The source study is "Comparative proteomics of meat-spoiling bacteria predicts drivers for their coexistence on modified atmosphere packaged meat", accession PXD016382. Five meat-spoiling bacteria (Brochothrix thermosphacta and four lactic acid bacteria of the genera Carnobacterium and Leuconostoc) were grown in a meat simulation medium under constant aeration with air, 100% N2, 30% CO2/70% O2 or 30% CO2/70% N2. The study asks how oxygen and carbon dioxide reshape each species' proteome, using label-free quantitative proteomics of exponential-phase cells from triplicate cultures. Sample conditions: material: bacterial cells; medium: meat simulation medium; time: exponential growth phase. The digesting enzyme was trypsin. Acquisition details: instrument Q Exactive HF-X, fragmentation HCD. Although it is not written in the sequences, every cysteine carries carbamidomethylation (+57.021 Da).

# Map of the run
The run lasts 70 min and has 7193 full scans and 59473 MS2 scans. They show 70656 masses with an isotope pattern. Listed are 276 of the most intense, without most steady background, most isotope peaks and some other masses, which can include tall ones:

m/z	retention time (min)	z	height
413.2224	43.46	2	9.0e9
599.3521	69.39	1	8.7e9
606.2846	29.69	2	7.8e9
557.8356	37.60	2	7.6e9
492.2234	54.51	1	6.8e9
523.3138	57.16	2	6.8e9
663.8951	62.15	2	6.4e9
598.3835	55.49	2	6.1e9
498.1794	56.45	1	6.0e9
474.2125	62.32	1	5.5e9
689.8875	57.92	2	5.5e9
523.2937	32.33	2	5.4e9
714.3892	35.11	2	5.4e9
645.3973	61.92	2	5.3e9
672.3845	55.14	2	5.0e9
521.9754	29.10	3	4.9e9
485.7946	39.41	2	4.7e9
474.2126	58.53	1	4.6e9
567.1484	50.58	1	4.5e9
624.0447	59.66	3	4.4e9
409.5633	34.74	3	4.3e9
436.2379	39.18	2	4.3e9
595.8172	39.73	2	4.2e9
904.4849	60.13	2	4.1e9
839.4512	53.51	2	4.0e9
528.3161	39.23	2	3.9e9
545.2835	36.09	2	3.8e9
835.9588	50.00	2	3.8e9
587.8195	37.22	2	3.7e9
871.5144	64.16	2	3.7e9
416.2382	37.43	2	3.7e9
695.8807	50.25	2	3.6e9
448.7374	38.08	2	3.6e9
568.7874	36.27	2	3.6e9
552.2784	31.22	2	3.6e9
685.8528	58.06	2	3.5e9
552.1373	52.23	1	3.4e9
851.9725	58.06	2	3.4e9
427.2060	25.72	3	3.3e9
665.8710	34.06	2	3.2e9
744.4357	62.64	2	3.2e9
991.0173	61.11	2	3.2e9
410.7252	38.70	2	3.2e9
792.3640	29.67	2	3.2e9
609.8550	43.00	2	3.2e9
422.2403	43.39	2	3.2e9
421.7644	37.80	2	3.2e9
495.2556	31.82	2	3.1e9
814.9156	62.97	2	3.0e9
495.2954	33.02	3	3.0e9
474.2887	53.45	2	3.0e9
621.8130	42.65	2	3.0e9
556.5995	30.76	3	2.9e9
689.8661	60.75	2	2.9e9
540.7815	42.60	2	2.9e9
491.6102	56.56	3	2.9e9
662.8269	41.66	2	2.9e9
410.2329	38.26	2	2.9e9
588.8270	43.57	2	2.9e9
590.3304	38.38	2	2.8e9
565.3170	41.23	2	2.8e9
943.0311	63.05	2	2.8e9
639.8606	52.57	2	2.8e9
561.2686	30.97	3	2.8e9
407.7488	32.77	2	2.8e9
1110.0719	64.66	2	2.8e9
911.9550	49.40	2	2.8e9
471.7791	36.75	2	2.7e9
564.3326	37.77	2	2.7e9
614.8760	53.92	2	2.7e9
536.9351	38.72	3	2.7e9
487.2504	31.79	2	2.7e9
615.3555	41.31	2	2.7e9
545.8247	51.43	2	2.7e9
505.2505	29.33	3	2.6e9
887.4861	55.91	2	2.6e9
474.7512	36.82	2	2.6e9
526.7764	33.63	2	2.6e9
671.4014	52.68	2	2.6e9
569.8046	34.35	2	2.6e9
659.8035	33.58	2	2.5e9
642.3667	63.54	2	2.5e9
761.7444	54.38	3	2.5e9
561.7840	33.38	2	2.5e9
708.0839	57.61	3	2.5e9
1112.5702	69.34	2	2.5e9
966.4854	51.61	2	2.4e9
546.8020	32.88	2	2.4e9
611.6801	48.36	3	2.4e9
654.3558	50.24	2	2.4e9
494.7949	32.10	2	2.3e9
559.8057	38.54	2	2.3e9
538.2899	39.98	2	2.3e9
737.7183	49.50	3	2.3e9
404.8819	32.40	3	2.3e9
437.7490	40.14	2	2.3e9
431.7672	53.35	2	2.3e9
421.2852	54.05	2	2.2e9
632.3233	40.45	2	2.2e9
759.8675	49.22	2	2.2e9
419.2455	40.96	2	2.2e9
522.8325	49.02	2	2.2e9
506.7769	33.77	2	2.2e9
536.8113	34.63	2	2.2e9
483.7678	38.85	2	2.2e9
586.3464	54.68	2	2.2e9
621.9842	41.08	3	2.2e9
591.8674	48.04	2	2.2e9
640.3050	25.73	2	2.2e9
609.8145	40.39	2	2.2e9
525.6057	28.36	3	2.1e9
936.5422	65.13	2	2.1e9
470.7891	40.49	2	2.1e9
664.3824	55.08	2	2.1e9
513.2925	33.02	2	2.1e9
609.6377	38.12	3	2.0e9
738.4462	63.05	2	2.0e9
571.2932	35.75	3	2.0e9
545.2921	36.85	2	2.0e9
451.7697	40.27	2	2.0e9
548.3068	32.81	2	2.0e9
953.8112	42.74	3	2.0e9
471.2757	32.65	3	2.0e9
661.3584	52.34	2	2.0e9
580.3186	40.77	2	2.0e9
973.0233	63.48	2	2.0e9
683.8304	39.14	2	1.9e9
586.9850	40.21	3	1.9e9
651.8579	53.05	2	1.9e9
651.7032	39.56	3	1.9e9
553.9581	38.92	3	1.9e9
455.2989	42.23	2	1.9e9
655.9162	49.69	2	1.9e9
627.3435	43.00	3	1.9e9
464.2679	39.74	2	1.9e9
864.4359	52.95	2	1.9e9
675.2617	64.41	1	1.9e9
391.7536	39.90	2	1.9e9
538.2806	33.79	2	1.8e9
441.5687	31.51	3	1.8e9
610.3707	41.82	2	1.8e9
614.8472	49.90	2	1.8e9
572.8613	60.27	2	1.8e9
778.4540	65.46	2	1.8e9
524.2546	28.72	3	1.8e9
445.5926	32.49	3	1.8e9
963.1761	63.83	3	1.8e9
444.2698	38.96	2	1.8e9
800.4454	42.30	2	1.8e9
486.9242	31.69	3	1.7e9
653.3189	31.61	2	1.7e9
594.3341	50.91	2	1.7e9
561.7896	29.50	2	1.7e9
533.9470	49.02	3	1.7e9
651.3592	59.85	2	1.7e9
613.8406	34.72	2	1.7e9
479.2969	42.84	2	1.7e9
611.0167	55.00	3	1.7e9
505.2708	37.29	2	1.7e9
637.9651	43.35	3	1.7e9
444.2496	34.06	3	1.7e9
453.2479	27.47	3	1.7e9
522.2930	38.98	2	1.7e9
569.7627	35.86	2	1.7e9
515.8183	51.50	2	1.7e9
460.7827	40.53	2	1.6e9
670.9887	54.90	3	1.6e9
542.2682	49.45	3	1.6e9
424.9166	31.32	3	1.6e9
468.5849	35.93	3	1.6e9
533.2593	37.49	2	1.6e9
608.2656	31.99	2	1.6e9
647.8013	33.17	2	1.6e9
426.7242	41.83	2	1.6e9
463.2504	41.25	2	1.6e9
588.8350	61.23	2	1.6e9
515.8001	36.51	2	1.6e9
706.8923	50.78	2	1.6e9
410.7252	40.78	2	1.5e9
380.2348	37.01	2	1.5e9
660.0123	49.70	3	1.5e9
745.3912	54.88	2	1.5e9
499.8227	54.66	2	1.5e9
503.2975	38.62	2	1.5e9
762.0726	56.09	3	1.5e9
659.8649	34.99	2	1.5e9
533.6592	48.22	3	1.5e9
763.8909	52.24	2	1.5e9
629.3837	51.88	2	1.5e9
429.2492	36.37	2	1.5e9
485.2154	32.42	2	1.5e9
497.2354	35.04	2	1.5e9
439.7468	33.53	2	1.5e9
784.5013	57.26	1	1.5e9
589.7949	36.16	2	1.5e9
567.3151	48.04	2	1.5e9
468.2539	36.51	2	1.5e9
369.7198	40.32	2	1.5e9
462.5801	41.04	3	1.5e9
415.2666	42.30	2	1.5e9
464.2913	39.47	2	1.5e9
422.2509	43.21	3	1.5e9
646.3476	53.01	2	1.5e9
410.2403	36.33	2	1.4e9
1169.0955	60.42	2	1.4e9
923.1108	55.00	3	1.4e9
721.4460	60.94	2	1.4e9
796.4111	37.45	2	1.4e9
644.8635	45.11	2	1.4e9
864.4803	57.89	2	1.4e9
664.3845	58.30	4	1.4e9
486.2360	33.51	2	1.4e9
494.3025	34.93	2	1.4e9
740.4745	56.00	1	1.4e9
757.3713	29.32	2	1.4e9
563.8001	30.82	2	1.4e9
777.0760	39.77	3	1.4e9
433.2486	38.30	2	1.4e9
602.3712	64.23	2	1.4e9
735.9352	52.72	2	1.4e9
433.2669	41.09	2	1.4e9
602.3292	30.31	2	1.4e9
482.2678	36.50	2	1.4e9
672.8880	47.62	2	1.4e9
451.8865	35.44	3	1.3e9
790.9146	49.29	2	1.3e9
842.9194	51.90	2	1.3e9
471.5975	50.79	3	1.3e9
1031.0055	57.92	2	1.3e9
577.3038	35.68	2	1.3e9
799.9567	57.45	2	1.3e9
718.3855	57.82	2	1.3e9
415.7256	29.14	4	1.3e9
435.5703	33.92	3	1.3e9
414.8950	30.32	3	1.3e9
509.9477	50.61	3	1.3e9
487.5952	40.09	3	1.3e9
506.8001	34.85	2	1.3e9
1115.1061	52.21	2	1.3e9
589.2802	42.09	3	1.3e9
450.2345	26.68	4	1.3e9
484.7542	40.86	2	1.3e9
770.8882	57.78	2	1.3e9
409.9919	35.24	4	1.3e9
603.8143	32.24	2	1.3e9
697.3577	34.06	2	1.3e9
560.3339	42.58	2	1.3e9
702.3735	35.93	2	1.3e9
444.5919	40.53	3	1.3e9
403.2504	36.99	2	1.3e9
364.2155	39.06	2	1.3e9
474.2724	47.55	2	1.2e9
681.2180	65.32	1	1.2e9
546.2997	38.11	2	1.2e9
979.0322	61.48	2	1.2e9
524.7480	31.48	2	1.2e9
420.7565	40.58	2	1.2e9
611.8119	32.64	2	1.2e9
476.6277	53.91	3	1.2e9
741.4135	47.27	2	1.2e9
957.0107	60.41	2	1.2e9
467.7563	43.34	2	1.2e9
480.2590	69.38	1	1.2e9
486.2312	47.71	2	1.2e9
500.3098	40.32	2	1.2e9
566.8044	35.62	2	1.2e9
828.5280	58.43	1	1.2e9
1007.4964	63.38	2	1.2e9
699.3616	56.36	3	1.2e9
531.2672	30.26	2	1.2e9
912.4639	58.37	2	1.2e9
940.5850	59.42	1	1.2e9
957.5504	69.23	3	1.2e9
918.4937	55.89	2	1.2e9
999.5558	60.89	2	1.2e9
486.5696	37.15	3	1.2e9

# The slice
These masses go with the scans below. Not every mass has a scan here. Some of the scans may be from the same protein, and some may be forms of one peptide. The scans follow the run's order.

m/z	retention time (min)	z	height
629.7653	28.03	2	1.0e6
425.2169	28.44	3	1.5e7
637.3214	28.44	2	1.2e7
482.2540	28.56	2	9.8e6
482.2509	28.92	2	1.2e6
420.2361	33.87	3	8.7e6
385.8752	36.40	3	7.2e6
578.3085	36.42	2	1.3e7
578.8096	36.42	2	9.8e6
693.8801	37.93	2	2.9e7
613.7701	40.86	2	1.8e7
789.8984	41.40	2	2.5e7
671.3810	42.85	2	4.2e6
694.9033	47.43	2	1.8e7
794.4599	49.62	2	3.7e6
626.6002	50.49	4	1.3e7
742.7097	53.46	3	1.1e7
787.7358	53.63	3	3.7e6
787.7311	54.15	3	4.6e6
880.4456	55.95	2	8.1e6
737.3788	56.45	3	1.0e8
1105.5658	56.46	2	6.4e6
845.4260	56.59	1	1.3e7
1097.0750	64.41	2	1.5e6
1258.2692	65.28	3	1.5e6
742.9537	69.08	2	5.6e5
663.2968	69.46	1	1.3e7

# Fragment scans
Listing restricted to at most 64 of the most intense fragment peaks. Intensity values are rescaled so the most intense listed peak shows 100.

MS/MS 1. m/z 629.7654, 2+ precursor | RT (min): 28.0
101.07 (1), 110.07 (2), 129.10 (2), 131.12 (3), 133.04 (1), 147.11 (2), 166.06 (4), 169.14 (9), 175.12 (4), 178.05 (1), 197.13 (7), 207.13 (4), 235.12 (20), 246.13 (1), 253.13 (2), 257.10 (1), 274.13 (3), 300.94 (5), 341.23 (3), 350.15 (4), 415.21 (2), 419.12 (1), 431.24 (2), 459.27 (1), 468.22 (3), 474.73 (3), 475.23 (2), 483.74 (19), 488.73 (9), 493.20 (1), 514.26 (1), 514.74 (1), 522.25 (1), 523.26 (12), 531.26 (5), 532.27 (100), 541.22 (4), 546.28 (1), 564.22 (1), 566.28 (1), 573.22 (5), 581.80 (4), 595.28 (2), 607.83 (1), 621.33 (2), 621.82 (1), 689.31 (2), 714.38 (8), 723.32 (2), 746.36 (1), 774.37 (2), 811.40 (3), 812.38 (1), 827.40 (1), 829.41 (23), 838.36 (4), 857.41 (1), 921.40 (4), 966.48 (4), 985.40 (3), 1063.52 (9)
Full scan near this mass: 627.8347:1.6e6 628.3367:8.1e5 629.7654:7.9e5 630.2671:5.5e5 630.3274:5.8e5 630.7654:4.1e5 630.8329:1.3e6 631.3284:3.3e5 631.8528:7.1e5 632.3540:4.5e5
Putative peptide: ICM(ox)DQCM(ox)IR, very likely
Identified fragments: 175.12 = y1 | 595.28 = y4 | 838.36 = y6 | 985.40 = y7 | 493.20 = y7^2 | 573.22 = y8^2 | 274.13 = b2 | 921.40 = y7-64 | 541.22 = y8-64^2 | 564.22 = y8-18^2 | 246.13 = a2 | 101.07 = imm. Q | 133.04 = imm. C(cam)

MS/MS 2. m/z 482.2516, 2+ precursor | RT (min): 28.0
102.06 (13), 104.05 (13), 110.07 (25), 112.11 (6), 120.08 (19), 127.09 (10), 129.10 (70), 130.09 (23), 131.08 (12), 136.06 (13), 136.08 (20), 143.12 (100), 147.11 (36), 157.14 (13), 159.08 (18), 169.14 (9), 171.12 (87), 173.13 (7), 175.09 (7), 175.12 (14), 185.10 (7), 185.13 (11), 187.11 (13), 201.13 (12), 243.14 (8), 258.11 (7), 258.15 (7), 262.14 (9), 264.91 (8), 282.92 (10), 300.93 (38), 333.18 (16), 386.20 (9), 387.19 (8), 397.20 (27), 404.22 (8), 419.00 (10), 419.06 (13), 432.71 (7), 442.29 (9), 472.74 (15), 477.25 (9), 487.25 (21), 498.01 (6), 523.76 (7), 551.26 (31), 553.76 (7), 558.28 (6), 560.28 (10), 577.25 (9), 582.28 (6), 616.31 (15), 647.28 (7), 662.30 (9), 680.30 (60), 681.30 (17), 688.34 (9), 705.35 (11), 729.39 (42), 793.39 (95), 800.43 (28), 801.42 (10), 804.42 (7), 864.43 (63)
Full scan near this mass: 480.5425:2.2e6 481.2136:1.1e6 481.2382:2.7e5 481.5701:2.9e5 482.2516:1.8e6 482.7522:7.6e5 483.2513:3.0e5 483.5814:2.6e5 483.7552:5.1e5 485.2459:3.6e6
Putative peptide: VALEM(ox)QEK, near certain
Identified fragments: 147.11 = y1 | 404.22 = y3 | 551.26 = y4 | 680.30 = y5 | 793.39 = y6 | 397.20 = y6^2 | 864.43 = y7 | 432.71 = y7^2 | 171.12 = b2 | 560.28 = b5 | 688.34 = b6 | 129.10 = y1-18 | 130.09 = y1-17 | 258.15 = y2-18 | 386.20 = y3-18 | 387.19 = y3-17 | 616.31 = y5-64 | 662.30 = y5-18 | 729.39 = y6-64 | 800.43 = y7-64 | 143.12 = a2 | 157.14 = int. AL-28 | 185.13 = int. AL | 243.14 = int. LE | 258.11 = int. QE | 102.06 = imm. E | 104.05 = imm. M

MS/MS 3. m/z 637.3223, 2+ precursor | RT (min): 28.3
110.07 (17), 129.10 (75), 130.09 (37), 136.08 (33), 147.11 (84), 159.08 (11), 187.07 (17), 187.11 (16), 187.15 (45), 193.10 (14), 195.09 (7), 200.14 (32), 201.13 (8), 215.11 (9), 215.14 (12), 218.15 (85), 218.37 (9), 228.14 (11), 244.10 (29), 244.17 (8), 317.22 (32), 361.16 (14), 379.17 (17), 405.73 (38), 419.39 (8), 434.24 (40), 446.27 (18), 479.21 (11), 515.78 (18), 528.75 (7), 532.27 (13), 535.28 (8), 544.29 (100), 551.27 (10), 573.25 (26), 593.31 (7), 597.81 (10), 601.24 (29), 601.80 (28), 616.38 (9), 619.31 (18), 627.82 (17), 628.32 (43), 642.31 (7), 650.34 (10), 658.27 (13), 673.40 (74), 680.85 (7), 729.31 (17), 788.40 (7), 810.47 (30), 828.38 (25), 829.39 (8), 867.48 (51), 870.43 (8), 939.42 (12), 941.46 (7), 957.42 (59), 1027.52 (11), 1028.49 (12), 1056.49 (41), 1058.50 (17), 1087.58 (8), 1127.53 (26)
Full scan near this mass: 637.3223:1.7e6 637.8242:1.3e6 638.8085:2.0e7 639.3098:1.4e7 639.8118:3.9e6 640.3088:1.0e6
Putative peptide: ADGYGHGAVEVAK, near certain
Identified fragments: 147.11 = y1 | 218.15 = y2 | 317.22 = y3 | 446.27 = y4 | 616.38 = y6 | 673.40 = y7 | 810.47 = y8 | 405.73 = y8^2 | 867.48 = y9 | 434.24 = y9^2 | 515.78 = y10^2 | 1087.58 = y11 | 544.29 = y11^2 | 601.80 = y12^2 | 187.07 = b2 | 244.10 = b3 | 601.24 = b6 | 658.27 = b7 | 729.31 = b8 | 828.38 = b9 | 957.42 = b10 | 479.21 = b10^2 | 1056.49 = b11 | 528.75 = b11^2 | 1127.53 = b12 | 129.10 = y1-18 | 130.09 = y1-17 | 200.14 = y2-18 | 201.13 = y2-17 | 535.28 = y11-18^2 | 939.42 = b10-18 | 159.08 = a2 | 573.25 = a6 | 1028.49 = a11 | 628.32 = parent-18^2 | 195.09 = int. GH | 228.14 = int. GAV | 110.07 = imm. H | 136.08 = imm. Y

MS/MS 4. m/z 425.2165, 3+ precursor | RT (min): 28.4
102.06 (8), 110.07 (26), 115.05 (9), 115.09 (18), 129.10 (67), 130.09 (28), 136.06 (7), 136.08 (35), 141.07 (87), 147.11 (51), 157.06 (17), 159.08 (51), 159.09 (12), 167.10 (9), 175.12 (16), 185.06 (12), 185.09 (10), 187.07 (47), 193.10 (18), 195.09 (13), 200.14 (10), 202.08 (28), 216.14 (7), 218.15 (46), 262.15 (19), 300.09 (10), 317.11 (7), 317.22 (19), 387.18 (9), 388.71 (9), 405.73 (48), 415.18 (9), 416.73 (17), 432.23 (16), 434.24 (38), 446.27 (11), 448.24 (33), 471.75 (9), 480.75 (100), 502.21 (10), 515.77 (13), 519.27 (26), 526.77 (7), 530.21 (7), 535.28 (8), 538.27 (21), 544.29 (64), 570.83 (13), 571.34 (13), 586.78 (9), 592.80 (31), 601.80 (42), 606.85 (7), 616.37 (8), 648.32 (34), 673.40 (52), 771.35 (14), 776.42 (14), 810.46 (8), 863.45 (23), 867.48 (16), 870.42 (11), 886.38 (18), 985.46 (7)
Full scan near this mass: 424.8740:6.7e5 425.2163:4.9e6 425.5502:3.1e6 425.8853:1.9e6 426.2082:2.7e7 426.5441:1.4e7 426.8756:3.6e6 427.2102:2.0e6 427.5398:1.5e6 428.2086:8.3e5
The same neutral mass as scan 3, in a different charge state and at about the same time. The peaks in common include that scan's y7, y8, y8^2, y9, y9^2, y10^2, y11^2 and y12^2.
Putative peptide: ADGYGHGAVEVAK, near certain
Identified fragments: 147.11 = y1 | 218.15 = y2 | 317.22 = y3 | 446.27 = y4 | 616.37 = y6 | 673.40 = y7 | 810.46 = y8 | 405.73 = y8^2 | 867.48 = y9 | 434.24 = y9^2 | 515.77 = y10^2 | 544.29 = y11^2 | 601.80 = y12^2 | 187.07 = b2 | 129.10 = y1-18 | 130.09 = y1-17 | 200.14 = y2-18 | 535.28 = y11-18^2 | 592.80 = y12-18^2 | 159.08 = a2 | 167.10 = int. GH-28 | 195.09 = int. GH | 415.18 = int. GYGH | 102.06 = imm. E | 110.07 = imm. H | 136.08 = imm. Y
Probably co-isolated: SNDPSKEAWSR (3+), giving 175.12 = y1 | 202.08 = b2 | 262.15 = y2 | 317.11 = b3 | 448.24 = y3 | 519.27 = y4 | 648.32 = y5 | 776.42 = y6 | 863.45 = y7

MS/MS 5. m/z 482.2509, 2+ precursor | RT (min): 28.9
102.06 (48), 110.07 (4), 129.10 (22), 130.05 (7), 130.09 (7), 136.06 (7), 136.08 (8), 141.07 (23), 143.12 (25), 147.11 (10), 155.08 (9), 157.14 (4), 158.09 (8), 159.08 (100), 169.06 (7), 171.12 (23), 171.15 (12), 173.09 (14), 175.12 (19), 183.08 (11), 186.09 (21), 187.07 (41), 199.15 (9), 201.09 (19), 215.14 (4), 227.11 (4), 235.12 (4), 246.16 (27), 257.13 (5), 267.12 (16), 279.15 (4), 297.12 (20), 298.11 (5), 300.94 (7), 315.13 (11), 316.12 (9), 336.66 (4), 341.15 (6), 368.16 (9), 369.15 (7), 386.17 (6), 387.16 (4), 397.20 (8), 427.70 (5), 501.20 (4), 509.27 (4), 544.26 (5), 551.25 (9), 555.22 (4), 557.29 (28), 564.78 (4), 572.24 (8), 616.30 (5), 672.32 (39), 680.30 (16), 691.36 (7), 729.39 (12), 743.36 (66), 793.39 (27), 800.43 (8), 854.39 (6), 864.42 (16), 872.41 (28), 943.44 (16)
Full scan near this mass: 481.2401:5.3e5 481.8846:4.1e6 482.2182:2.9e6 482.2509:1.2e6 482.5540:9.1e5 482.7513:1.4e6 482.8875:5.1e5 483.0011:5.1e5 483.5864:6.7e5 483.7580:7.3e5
Same precursor as scan 2. Shared peaks include that scan's b2, y1, y4, y5, y6, y6^2 and y7.
Putative peptide: VALEM(ox)QEK, near certain
Identified fragments: 147.11 = y1 | 551.25 = y4 | 680.30 = y5 | 793.39 = y6 | 397.20 = y6^2 | 864.42 = y7 | 171.12 = b2 | 129.10 = y1-18 | 130.09 = y1-17 | 616.30 = y5-64 | 729.39 = y6-64 | 143.12 = a2 | 102.06 = imm. E

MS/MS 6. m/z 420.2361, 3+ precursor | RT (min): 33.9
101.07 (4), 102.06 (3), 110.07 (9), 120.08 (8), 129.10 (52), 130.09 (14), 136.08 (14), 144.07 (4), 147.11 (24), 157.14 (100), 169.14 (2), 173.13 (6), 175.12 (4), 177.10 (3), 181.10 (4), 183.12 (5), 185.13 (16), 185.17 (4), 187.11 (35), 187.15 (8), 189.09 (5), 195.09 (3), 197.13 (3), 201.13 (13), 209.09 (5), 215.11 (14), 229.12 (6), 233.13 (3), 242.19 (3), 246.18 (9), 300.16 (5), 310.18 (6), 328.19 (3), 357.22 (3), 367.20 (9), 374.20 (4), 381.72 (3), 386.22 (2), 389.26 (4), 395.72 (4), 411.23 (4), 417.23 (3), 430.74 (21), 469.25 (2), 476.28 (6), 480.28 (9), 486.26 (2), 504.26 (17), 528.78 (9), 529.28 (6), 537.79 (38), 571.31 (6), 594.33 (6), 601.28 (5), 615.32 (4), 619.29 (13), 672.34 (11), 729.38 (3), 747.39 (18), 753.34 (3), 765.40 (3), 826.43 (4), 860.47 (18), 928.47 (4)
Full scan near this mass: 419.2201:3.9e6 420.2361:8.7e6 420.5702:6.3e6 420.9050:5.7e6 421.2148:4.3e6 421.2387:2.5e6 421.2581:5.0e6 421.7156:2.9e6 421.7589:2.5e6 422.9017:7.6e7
Putative peptide: AIDVLKDHGYK, near certain
Identified fragments: 147.11 = y1 | 310.18 = y2 | 367.20 = y3 | 504.26 = y4 | 619.29 = y5 | 747.39 = y6 | 374.20 = y6^2 | 860.47 = y7 | 430.74 = y7^2 | 480.28 = y8^2 | 537.79 = y9^2 | 594.33 = y10^2 | 185.13 = b2 | 300.16 = b3 | 129.10 = y1-18 | 130.09 = y1-17 | 601.28 = y5-18 | 729.38 = y6-18 | 528.78 = y9-18^2 | 529.28 = y9-17^2 | 157.14 = a2 | 187.11 = int. DV-28 | 195.09 = int. HG | 201.13 = int. ID-28 | 215.11 = int. DV | 229.12 = int. ID | 242.19 = int. LK | 328.19 = int. IDV | 357.22 = int. LKD | 110.07 = imm. H | 136.08 = imm. Y

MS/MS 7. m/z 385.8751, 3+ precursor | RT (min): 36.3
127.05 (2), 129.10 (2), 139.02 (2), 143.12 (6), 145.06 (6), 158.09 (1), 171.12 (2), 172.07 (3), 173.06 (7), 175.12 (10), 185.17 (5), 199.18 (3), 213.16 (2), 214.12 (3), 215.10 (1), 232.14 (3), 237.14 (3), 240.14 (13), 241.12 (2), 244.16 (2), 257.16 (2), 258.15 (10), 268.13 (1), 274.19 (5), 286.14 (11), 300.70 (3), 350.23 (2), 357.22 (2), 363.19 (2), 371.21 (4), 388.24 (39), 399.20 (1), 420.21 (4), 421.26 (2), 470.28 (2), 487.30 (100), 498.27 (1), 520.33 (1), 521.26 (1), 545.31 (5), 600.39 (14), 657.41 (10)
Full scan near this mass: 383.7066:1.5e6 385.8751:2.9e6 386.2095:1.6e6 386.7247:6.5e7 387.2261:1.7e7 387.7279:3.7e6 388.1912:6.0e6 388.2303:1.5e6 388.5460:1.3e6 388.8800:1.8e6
Putative peptide: VHLAVDTGMGR, very likely
Identified fragments: 175.12 = y1 | 232.14 = y2 | 363.19 = y3 | 420.21 = y4 | 521.26 = y5 | 237.14 = b2 | 350.23 = b3 | 421.26 = b4 | 520.33 = b5 | 158.09 = y1-17

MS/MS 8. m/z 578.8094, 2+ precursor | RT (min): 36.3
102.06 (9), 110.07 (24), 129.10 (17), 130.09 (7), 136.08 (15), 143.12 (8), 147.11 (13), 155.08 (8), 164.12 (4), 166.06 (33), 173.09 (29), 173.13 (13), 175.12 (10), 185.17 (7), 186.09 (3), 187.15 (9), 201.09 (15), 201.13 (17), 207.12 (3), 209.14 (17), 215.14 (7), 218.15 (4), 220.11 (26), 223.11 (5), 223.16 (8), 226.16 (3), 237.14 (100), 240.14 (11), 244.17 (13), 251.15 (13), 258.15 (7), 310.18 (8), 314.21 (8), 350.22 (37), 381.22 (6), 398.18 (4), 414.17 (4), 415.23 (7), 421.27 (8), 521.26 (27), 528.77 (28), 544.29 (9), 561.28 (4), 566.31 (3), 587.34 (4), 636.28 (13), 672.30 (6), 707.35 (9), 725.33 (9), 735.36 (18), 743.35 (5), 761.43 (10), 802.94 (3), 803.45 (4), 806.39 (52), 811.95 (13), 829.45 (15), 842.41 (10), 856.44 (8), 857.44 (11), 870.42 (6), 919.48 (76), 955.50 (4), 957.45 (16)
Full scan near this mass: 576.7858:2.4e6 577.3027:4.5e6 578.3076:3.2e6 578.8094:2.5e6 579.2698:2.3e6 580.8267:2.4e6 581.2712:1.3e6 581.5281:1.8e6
Putative peptide: VHLAVDTGMGR picked at isotope +1, near certain
Identified fragments: 175.12 = y1 | 521.26 = y5 | 636.28 = y6 | 735.36 = y7 | 806.39 = y8 | 919.48 = y9 | 528.77 = y10^2 | 237.14 = b2 | 350.22 = b3 | 421.27 = b4 | 209.14 = a2 | 223.16 = int. HL-28 | 251.15 = int. HL | 110.07 = imm. H

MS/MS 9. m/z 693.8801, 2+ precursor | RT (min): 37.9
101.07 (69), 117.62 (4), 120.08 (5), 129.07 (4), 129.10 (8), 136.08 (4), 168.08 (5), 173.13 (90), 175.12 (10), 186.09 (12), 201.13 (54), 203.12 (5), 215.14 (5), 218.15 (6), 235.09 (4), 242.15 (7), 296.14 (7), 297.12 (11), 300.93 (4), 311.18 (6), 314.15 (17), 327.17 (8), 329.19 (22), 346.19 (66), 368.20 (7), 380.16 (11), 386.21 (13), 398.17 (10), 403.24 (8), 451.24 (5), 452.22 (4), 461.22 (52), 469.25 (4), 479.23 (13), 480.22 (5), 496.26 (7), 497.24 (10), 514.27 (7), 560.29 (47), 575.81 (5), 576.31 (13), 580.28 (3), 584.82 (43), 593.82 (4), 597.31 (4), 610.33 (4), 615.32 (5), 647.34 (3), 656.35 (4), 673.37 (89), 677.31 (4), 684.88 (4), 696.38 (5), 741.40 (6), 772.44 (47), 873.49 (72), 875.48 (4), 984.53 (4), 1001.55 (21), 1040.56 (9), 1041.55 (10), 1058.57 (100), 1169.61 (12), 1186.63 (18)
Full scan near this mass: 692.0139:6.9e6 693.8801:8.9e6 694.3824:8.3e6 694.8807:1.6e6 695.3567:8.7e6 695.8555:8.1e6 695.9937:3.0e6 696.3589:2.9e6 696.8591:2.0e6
Putative peptide: SLQGQTVLVDGNR, near certain
Identified fragments: 175.12 = y1 | 346.19 = y3 | 461.22 = y4 | 560.29 = y5 | 673.37 = y6 | 772.44 = y7 | 873.49 = y8 | 1001.55 = y9 | 1058.57 = y10 | 1186.63 = y11 | 593.82 = y11^2 | 201.13 = b2 | 329.19 = b3 | 386.21 = b4 | 514.27 = b5 | 615.32 = b6 | 1040.56 = y10-18 | 1169.61 = y11-17 | 584.82 = y11-18^2 | 311.18 = b3-18 | 368.20 = b4-18 | 496.26 = b5-18 | 497.24 = b5-17 | 597.31 = b6-18 | 696.38 = b7-18 | 173.13 = a2 | 684.88 = parent-18^2 | 186.09 = int. QG | 242.15 = int. LQ | 314.15 = int. QGQ | 101.07 = imm. Q

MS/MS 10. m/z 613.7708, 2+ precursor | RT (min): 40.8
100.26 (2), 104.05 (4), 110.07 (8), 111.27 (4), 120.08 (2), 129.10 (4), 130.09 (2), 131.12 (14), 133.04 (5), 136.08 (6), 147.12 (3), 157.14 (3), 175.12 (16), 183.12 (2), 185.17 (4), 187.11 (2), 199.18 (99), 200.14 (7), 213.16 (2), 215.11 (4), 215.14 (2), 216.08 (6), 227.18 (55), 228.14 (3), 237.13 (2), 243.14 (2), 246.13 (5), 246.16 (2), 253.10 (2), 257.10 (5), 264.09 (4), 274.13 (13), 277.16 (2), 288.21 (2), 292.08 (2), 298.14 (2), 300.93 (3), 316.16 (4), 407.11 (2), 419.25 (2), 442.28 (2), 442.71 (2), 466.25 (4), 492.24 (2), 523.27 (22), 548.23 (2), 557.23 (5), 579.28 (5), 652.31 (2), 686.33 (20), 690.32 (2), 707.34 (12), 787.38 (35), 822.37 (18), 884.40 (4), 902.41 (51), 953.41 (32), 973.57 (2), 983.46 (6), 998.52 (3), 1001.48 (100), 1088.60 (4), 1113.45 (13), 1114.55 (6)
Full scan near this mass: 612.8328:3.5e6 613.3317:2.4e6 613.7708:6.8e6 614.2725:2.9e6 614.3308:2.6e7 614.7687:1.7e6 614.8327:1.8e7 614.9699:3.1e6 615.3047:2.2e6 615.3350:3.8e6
Relative to scan 1, the neutral mass is about 31.99 Da lighter. Shared peaks include scan 1's b2 and y1. Moved by the same mass, divided by the ion's charge: scan 1's y7 to 953.41, y8^2 to 557.23.
Putative peptide: ICMDQCMIR, near certain
Identified fragments: 175.12 = y1 | 288.21 = y2 | 419.25 = y3 | 579.28 = y4 | 707.34 = y5 | 822.37 = y6 | 953.41 = y7 | 1113.45 = y8 | 557.23 = y8^2 | 274.13 = b2 | 690.32 = y5-17 | 548.23 = y8-18^2 | 246.13 = a2 | 104.05 = imm. M | 133.04 = imm. C(cam)
Probably co-isolated: IIVDTYGGYAR (2+), giving 227.18 = b2 | 246.16 = y2 | 466.25 = y4 | 523.27 = y5 | 686.33 = y6 | 787.38 = y7 | 902.41 = y8 | 1001.48 = y9

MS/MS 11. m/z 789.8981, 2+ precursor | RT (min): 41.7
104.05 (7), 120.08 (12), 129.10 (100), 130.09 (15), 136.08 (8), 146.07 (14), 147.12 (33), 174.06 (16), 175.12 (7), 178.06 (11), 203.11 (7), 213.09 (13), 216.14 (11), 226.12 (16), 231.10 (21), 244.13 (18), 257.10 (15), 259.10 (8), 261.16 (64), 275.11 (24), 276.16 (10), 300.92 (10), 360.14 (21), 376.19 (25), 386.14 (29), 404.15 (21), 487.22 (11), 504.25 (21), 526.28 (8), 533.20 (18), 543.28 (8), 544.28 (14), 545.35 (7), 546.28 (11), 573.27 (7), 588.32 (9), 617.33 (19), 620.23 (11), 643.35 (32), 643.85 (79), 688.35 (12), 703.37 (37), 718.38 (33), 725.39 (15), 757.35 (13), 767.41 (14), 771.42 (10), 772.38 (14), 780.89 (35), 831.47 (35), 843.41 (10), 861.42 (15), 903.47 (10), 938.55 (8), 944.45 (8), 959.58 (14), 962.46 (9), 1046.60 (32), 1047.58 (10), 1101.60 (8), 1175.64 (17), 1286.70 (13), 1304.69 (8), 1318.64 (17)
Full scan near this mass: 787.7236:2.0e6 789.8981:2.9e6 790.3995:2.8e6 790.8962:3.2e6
Putative peptide: (ac)-M(ox)AEETKLTLQDNK, near certain
Identified fragments: 147.12 = y1 | 261.16 = y2 | 376.19 = y3 | 504.25 = y4 | 617.33 = y5 | 718.38 = y6 | 831.47 = y7 | 620.23 = b5 | 861.42 = b7 | 962.46 = b8 | 1318.64 = b11 | 129.10 = y1-18 | 130.09 = y1-17 | 244.13 = y2-17 | 487.22 = y4-17 | 843.41 = b7-18 | 944.45 = b8-18 | 780.89 = parent-18^2 | 360.14 = int. EET | 104.05 = imm. M

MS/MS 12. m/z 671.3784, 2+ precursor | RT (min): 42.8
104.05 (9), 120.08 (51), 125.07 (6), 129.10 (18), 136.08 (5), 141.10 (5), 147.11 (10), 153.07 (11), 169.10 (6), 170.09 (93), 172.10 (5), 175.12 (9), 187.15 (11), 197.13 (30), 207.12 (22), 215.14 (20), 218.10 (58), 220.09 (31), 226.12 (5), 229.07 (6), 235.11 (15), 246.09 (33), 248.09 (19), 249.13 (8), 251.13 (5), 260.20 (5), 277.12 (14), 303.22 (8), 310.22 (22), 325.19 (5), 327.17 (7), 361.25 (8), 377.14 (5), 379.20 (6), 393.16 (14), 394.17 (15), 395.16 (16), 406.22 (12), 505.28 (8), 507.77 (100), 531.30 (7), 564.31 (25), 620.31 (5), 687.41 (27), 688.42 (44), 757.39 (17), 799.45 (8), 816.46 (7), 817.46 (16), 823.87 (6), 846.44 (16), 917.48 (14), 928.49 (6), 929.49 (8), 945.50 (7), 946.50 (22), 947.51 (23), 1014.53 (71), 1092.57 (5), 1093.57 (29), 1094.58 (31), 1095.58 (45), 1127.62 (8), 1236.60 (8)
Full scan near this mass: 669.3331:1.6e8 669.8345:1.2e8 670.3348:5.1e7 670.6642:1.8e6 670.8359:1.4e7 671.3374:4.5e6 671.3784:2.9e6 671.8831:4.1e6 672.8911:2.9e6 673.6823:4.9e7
Putative peptide: unidentified

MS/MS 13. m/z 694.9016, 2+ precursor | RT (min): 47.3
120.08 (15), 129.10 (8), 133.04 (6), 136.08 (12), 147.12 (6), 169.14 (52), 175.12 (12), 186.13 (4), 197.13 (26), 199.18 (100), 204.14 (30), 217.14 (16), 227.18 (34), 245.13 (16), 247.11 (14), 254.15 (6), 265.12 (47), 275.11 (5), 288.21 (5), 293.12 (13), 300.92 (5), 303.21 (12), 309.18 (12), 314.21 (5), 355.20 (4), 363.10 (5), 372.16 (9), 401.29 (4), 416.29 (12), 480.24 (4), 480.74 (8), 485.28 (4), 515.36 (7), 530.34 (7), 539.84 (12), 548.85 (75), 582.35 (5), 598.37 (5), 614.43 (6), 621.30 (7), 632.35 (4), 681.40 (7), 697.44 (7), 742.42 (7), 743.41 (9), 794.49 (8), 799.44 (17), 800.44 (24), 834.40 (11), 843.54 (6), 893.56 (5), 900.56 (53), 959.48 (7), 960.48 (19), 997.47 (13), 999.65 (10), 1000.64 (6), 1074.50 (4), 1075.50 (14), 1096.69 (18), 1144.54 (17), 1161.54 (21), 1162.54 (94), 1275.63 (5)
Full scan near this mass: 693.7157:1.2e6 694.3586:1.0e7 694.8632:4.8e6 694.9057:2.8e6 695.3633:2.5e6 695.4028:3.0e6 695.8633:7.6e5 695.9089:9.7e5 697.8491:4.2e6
Putative peptide: EYPVGTQVVLVGK, near certain
Identified fragments: 147.12 = y1 | 204.14 = y2 | 303.21 = y3 | 416.29 = y4 | 515.36 = y5 | 614.43 = y6 | 843.54 = y8 | 900.56 = y9 | 1096.69 = y11 | 548.85 = y11^2 | 293.12 = b2 | 129.10 = y1-18 | 186.13 = y2-18 | 539.84 = y11-18^2 | 275.11 = b2-18 | 372.16 = b3-18 | 265.12 = a2 | 254.15 = int. PVG | 355.20 = int. PVGT | 136.08 = imm. Y
Probably co-isolated: IISDCGPDELLR (2+), giving 175.12 = y1 | 227.18 = b2 | 288.21 = y2 | 314.21 = b3 | 401.29 = y3 | 530.34 = y4 | 742.42 = y6 | 799.44 = y7 | 959.48 = y8 | 1074.50 = y9 | 1161.54 = y10

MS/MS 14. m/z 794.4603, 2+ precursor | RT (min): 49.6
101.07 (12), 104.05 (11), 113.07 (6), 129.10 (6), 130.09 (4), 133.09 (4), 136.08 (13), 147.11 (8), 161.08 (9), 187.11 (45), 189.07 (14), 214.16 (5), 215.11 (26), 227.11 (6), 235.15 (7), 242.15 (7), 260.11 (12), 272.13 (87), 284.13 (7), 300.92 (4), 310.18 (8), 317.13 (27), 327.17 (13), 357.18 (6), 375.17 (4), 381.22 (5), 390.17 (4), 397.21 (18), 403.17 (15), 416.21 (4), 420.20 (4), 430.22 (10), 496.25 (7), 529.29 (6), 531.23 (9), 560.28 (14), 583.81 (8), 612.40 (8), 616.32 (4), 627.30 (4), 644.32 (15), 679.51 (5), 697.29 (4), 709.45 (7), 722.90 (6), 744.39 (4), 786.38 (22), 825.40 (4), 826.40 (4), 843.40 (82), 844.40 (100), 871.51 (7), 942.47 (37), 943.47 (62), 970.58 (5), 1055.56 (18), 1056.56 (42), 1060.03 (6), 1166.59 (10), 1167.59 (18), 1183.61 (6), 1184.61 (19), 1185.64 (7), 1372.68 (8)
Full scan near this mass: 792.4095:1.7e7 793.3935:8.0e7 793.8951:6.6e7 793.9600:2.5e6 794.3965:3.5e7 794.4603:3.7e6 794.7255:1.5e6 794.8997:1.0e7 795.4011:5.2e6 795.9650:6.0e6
Putative peptide: IFNELVASLNNKPK picked at isotope +1, long shot
Identified fragments: 147.11 = y1 | 871.51 = y8 | 970.58 = y9 | 130.09 = y1-17

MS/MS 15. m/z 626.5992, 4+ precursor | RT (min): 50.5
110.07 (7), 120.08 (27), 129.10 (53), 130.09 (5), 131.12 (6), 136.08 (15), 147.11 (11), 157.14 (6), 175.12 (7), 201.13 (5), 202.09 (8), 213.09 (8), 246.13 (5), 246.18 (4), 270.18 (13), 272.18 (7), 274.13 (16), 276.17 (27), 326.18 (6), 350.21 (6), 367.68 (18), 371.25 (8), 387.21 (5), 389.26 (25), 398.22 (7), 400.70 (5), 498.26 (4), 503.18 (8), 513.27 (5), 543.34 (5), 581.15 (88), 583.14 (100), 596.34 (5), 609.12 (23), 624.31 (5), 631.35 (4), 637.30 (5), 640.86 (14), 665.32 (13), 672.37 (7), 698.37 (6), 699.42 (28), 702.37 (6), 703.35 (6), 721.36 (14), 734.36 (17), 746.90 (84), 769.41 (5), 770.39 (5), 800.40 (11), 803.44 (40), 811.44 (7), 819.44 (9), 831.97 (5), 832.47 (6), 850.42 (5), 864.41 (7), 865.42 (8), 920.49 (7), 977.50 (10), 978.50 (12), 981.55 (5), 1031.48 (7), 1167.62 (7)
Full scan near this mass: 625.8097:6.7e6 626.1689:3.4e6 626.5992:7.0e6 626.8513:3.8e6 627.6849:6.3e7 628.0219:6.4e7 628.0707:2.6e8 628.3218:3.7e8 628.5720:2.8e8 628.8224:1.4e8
Putative peptide: FIHVANSATALWHQQVPTNLVR picked at isotope +1, likely
Identified fragments: 175.12 = y1 | 699.42 = y6 | 350.21 = y6^2 | 596.34 = y10^2 | 831.97 = y14^2 | 398.22 = b3 | 769.41 = b7 | 110.07 = imm. H | 120.08 = imm. F | 832.47 = y14^2 M+1

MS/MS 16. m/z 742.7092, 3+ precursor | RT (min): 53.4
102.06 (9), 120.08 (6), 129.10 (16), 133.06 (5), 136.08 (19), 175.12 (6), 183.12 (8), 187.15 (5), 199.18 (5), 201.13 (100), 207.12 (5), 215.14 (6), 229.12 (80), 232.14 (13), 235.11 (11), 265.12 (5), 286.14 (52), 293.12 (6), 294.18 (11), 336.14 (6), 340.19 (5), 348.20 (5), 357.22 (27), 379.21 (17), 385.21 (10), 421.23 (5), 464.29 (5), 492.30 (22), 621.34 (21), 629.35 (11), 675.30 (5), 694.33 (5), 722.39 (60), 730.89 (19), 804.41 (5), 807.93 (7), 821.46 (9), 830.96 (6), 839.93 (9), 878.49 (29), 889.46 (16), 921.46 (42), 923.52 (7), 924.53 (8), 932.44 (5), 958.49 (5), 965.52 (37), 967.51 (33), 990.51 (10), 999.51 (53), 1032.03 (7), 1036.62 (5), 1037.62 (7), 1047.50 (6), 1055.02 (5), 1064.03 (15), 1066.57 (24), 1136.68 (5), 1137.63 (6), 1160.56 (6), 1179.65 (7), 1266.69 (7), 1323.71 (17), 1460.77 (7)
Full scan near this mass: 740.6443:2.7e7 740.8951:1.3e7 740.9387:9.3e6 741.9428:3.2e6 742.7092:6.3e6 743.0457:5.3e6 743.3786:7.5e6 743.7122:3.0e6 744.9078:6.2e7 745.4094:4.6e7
Putative peptide: VEGVYAM(ox)HGSLTSGVTELFGR, near certain
Identified fragments: 175.12 = y1 | 232.14 = y2 | 379.21 = y3 | 492.30 = y4 | 621.34 = y5 | 722.39 = y6 | 821.46 = y7 | 878.49 = y8 | 965.52 = y9 | 1066.57 = y10 | 1179.65 = y11 | 1266.69 = y12 | 1323.71 = y13 | 1460.77 = y14 | 730.89 = y14^2 | 804.41 = y15^2 | 839.93 = y16^2 | 921.46 = y17^2 | 999.51 = y19^2 | 1064.03 = y20^2 | 229.12 = b2 | 286.14 = b3 | 385.21 = b4 | 1160.56 = b11 | 807.93 = y16-64^2 | 889.46 = y17-64^2 | 967.51 = y19-64^2 | 1032.03 = y20-64^2 | 1055.02 = y20-18^2 | 694.33 = b14-18^2 | 201.13 = a2 | 357.22 = a4 | 187.15 = int. LT-28 | 207.12 = int. YA-28 | 215.14 = int. LT | 235.11 = int. YA | 102.06 = imm. E | 120.08 = imm. F | 136.08 = imm. Y

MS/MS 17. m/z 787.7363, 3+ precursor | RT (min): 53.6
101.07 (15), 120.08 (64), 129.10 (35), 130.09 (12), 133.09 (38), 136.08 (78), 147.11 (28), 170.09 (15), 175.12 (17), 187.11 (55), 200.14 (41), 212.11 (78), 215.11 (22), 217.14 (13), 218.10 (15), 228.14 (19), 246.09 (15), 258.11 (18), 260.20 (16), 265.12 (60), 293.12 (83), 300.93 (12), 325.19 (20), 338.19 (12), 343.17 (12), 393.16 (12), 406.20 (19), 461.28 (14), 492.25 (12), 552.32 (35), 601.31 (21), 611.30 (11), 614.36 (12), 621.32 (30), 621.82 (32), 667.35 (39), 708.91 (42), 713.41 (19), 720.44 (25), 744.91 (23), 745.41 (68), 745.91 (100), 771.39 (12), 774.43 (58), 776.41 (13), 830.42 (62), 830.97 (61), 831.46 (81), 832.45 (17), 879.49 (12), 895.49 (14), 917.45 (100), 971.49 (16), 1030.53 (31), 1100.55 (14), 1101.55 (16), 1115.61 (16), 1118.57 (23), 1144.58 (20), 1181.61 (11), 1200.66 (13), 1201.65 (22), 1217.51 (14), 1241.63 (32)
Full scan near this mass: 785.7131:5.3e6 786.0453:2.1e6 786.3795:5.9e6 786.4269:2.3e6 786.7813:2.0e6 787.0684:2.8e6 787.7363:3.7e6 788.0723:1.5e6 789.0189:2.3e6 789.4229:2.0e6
Putative peptide: DVQNGLKESFPNLSYDTIYR picked at isotope +2, near certain
Identified fragments: 175.12 = y1 | 338.19 = y2 | 552.32 = y4 | 667.35 = y5 | 830.42 = y6 | 917.45 = y7 | 1030.53 = y8 | 1144.58 = y9 | 1241.63 = y10 | 621.32 = y10^2 | 215.11 = b2 | 343.17 = b3 | 971.49 = b9 | 1118.57 = b10 | 1100.55 = b10-18 | 187.11 = a2 | 325.19 = int. PNL | 492.25 = int. KESF | 101.07 = imm. Q | 120.08 = imm. F | 136.08 = imm. Y | 621.82 = y10^2 M+1 | 1101.55 = b10-18 M+1

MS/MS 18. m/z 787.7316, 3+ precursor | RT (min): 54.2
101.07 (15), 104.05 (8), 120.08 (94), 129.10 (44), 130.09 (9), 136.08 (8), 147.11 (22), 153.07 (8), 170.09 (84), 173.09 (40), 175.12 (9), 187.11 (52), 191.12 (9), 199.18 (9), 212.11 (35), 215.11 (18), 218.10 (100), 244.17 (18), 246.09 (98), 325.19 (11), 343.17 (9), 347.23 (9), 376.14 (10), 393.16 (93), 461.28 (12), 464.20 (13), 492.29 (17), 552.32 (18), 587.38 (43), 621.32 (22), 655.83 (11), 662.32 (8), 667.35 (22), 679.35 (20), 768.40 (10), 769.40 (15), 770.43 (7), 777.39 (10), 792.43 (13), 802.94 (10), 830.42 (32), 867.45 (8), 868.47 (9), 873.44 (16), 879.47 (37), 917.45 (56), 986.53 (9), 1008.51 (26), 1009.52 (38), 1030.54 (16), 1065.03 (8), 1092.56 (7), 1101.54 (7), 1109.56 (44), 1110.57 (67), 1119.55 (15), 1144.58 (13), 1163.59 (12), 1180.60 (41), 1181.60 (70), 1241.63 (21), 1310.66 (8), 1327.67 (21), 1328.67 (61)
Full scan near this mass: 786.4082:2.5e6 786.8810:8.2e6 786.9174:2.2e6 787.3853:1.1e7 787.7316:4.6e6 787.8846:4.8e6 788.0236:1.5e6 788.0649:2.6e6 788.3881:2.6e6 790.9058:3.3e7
Putative peptide: DVQN(deam)GLKESFPNLSYDTIYR picked at isotope +1, very likely
Identified fragments: 175.12 = y1 | 552.32 = y4 | 667.35 = y5 | 830.42 = y6 | 917.45 = y7 | 1030.54 = y8 | 1144.58 = y9 | 1241.63 = y10 | 621.32 = y10^2 | 1009.52 = y17^2 | 215.11 = b2 | 343.17 = b3 | 1119.55 = b10 | 1065.03 = y18-17^2 | 1101.54 = b10-18 | 187.11 = a2 | 325.19 = int. PNL | 101.07 = imm. Q | 120.08 = imm. F | 136.08 = imm. Y

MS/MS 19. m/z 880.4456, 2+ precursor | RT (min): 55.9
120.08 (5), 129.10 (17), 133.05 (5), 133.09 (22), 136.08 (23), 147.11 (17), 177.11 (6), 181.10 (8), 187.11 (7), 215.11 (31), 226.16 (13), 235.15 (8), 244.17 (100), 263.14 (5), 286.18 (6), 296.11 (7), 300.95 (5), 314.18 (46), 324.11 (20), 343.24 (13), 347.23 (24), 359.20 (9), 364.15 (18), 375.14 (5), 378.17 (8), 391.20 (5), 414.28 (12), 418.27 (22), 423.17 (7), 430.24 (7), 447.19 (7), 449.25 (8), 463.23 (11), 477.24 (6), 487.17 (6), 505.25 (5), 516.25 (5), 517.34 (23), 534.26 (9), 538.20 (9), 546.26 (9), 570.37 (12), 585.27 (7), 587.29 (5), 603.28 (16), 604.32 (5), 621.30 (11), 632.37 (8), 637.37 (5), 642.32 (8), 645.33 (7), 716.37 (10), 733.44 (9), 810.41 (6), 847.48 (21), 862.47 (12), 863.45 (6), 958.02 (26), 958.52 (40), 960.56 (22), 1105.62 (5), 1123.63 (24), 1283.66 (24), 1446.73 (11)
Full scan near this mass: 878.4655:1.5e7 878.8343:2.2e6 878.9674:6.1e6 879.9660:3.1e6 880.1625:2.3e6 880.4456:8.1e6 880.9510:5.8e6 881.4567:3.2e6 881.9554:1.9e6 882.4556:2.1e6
Putative peptide: VDVYCYLNYGVAVPK, very likely
Identified fragments: 147.11 = y1 | 244.17 = y2 | 343.24 = y3 | 414.28 = y4 | 570.37 = y6 | 733.44 = y7 | 847.48 = y8 | 960.56 = y9 | 1123.63 = y10 | 1283.66 = y11 | 1446.73 = y12 | 215.11 = b2 | 314.18 = b3 | 477.24 = b4 | 129.10 = y1-18 | 226.16 = y2-18 | 187.11 = a2 | 286.18 = a3 | 449.25 = a4 | 235.15 = int. VY-28 | 263.14 = int. VY | 296.11 = int. YC-28 | 324.11 = int. YC | 378.17 = int. DVY | 391.20 = int. YLN | 423.17 = int. VYC | 487.17 = int. YCY | 538.20 = int. DVYC | 133.05 = imm. C(cam) | 136.08 = imm. Y

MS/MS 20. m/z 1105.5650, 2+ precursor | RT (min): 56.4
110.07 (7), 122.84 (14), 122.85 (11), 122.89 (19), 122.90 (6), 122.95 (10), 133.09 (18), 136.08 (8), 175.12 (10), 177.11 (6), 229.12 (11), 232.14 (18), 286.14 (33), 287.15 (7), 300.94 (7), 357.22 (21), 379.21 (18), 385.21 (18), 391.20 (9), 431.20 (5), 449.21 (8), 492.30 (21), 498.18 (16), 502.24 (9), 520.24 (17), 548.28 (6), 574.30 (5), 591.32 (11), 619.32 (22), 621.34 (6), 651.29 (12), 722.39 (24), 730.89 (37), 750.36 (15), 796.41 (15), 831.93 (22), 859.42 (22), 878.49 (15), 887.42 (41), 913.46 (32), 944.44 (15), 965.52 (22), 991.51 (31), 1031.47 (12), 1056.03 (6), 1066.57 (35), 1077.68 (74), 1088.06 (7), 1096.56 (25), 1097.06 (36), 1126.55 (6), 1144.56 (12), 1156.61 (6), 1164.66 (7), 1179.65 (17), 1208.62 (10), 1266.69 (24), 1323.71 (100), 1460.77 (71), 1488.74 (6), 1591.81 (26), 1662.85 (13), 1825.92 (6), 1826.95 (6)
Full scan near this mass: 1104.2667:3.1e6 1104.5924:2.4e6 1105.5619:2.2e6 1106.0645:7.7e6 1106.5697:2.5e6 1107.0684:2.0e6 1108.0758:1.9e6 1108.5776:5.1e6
Relative to scan 16, the neutral mass is about 15.99 Da lighter. The peaks in common include that scan's y8, y9, y10, y11, y12, y13, y14 and y14^2. Moved by the same mass, divided by the ion's charge: scan 16's b11 to 1144.56, y15^2 to 796.41, y16^2 to 831.93, y17^2 to 913.46, y19^2 to 991.51.
Putative peptide: VEGVYAMHGSLTSGVTELFGR, near certain
Identified fragments: 175.12 = y1 | 232.14 = y2 | 379.21 = y3 | 492.30 = y4 | 621.34 = y5 | 722.39 = y6 | 878.49 = y8 | 965.52 = y9 | 1066.57 = y10 | 1179.65 = y11 | 1266.69 = y12 | 1323.71 = y13 | 1460.77 = y14 | 730.89 = y14^2 | 1591.81 = y15 | 796.41 = y15^2 | 1662.85 = y16 | 831.93 = y16^2 | 1825.92 = y17 | 913.46 = y17^2 | 991.51 = y19^2 | 1056.03 = y20^2 | 229.12 = b2 | 286.14 = b3 | 385.21 = b4 | 548.28 = b5 | 619.32 = b6 | 750.36 = b7 | 887.42 = b8 | 944.44 = b9 | 1031.47 = b10 | 1144.56 = b11 | 1488.74 = b15 | 1126.55 = b11-18 | 357.22 = a4 | 591.32 = a6 | 859.42 = a8 | 1096.56 = parent-18^2 | 1097.06 = parent-17^2 | 391.20 = int. GVYA | 449.21 = int. EGVY | 110.07 = imm. H | 136.08 = imm. Y

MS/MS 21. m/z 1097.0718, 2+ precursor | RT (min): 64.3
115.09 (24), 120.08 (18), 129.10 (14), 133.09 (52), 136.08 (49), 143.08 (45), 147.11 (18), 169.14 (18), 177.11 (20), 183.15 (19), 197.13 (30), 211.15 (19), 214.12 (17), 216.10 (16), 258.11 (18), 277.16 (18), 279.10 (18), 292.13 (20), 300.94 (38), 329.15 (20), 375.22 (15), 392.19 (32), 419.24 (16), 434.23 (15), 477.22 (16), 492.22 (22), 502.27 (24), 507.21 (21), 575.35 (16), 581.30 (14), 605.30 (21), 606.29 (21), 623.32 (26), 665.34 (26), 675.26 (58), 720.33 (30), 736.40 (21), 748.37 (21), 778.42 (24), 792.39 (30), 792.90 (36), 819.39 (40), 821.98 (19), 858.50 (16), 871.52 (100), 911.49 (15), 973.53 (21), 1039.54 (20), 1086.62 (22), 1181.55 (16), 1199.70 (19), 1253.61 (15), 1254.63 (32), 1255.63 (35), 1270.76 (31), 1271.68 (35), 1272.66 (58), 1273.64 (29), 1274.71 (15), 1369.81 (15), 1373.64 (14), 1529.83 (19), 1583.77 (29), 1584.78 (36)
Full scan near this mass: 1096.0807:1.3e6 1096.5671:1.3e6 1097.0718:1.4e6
Putative peptide: DTGVSGFCVALLDEALELRK, very likely
Identified fragments: 147.11 = y1 | 858.50 = y7 | 973.53 = y8 | 1086.62 = y9 | 1199.70 = y10 | 1270.76 = y11 | 1369.81 = y12 | 1529.83 = y13 | 1039.54 = y19^2 | 129.10 = y1-18 | 120.08 = imm. F

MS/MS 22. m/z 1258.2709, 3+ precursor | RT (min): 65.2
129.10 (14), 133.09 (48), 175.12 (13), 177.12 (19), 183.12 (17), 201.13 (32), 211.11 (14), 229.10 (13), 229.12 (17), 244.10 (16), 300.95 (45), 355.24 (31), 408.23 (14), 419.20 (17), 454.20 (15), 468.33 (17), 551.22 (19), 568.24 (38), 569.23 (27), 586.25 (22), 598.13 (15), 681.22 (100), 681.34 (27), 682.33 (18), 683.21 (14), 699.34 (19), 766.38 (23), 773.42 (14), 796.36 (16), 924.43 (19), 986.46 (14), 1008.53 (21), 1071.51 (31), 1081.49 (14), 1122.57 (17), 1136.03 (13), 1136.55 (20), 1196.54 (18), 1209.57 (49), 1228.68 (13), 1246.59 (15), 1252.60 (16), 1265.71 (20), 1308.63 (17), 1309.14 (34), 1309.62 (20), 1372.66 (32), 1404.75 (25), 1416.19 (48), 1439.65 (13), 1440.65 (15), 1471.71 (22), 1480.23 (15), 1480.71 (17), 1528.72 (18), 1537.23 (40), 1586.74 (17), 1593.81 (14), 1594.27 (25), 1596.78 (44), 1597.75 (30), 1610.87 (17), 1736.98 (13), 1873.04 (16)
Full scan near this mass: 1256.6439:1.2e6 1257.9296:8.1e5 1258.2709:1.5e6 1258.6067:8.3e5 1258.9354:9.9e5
Putative peptide: EVENNLNQSGAVVFEGIFTHFATADEADETQFNK picked at isotope +1, very likely
Identified fragments: 408.23 = y3 | 766.38 = y6 | 1081.49 = y9 | 1196.54 = y10 | 1439.65 = y13 | 1586.74 = y14 | 986.46 = y17^2 | 1071.51 = y19^2 | 1136.03 = y20^2 | 1209.57 = y21^2 | 1308.63 = y23^2 | 1372.66 = y25^2 | 1416.19 = y26^2 | 1480.23 = y27^2 | 1537.23 = y28^2 | 229.12 = b2 | 586.25 = b5 | 699.34 = b6 | 129.10 = y1-18 | 1471.71 = y27-17^2 | 1528.72 = y28-17^2 | 211.11 = b2-18 | 454.20 = b4-18 | 568.24 = b5-18 | 569.23 = b5-17 | 681.34 = b6-18 | 796.36 = b7-17 | 924.43 = b8-17 | 201.13 = a2 | 1309.14 = y23^2 M+1 | 1440.65 = y13 M+1

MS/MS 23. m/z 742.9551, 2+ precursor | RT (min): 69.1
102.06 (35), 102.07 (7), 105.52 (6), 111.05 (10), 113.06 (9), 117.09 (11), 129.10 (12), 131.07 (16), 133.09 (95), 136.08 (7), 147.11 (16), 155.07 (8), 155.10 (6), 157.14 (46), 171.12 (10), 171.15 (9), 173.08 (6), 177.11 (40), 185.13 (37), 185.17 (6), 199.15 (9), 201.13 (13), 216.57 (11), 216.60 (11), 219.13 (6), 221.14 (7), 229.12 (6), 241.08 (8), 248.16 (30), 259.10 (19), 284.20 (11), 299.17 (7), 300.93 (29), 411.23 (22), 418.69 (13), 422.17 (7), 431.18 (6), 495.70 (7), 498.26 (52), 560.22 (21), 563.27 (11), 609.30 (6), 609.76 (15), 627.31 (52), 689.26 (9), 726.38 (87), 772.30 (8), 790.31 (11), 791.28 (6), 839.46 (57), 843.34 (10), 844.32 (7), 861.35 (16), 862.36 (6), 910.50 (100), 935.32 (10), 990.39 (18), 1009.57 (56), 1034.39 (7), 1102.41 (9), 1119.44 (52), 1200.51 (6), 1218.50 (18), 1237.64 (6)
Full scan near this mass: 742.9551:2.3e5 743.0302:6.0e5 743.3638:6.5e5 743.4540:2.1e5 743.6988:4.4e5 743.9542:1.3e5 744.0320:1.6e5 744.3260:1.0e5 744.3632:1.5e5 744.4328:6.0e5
Putative peptide: unidentified

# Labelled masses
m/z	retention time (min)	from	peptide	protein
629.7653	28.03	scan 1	ICM(ox)DQCM(ox)IR	Alanine racemase (A0A7Z8CZR9)
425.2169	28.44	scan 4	ADGYGHGAVEVAK	Alanine racemase (A0A7Z8CZR9)
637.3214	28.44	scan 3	ADGYGHGAVEVAK	Alanine racemase (A0A7Z8CZR9)
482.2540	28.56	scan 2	VALEM(ox)QEK	Asp23/Gls24 family envelope stress response protein (A0AAW8RB88)
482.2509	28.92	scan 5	VALEM(ox)QEK	Asp23/Gls24 family envelope stress response protein (A0AAW8RB88)
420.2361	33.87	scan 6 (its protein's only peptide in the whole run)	AIDVLKDHGYK	Transcriptional repressor (A0A2R8A000) (rests on one peptide)
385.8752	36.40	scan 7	VHLAVDTGMGR	Alanine racemase (A0A7Z8CZR9)
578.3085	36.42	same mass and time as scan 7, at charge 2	VHLAVDTGMGR	Alanine racemase (A0A7Z8CZR9)
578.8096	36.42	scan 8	VHLAVDTGMGR picked at isotope +1	Alanine racemase (A0A7Z8CZR9)
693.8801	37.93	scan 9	SLQGQTVLVDGNR	Alanine racemase (A0A7Z8CZR9)
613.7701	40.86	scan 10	ICMDQCMIR	Alanine racemase (A0A7Z8CZR9)
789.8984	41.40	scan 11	(ac)-M(ox)AEETKLTLQDNK	a variant or close relative of Asp23/Gls24 family envelope stress response protein (A0AAW8RB88)
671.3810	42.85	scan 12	not assigned	-
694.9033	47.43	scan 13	EYPVGTQVVLVGK	Alanine racemase (A0A7Z8CZR9)
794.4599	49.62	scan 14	IFNELVASLNNKPK picked at isotope +1 (only a guess)	Alanine racemase (A0A7Z8CZR9), if the peptide is right
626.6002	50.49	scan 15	FIHVANSATALWHQQVPTNLVR picked at isotope +1 (uncertain)	Alanine racemase (A0A7Z8CZR9), if the peptide is right
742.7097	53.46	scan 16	VEGVYAM(ox)HGSLTSGVTELFGR	Asp23/Gls24 family envelope stress response protein (A0AAW8RB88)
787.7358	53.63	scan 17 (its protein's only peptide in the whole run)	DVQNGLKESFPNLSYDTIYR picked at isotope +2	Transcriptional repressor (A0A2R8A000) (rests on one peptide)
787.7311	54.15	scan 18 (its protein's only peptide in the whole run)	DVQN(deam)GLKESFPNLSYDTIYR picked at isotope +1	Transcriptional repressor (A0A2R8A000) (rests on one peptide)
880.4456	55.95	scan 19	VDVYCYLNYGVAVPK	Asp23/Gls24 family envelope stress response protein (A0AAW8RB88)
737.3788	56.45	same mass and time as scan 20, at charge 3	VEGVYAMHGSLTSGVTELFGR	Asp23/Gls24 family envelope stress response protein (A0AAW8RB88)
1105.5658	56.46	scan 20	VEGVYAMHGSLTSGVTELFGR	Asp23/Gls24 family envelope stress response protein (A0AAW8RB88)
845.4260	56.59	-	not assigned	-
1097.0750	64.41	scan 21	DTGVSGFCVALLDEALELRK	Alanine racemase (A0A7Z8CZR9)
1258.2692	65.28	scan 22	EVENNLNQSGAVVFEGIFTHFATADEADETQFNK picked at isotope +1	Alanine racemase (A0A7Z8CZR9)
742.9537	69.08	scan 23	not assigned	-
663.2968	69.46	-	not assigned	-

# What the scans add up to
- Scans 1, 3, 4, 7, 8, 9, 10, 13, 21 and 22: 7 peptides of Alanine racemase (CKN69_09010, A0A7Z8CZR9). These scans cover residues 41-53, 57-76, 128-138, 149-182, 292-304, 311-319 and 323-335 of its 370 residues. Scans 14 and 15 may belong here too.
- Scans 2, 5, 11, 16, 19 and 20: 4 peptides of Asp23/Gls24 family envelope stress response protein (MX635_06950, A0AAW8RB88) or of its close relatives.
- Scans 6, 17 and 18: 2 peptides of Transcriptional repressor (CKN69_09705, A0A2R8A000). These scans cover residues 9-19 and 42-61 of its 141 residues.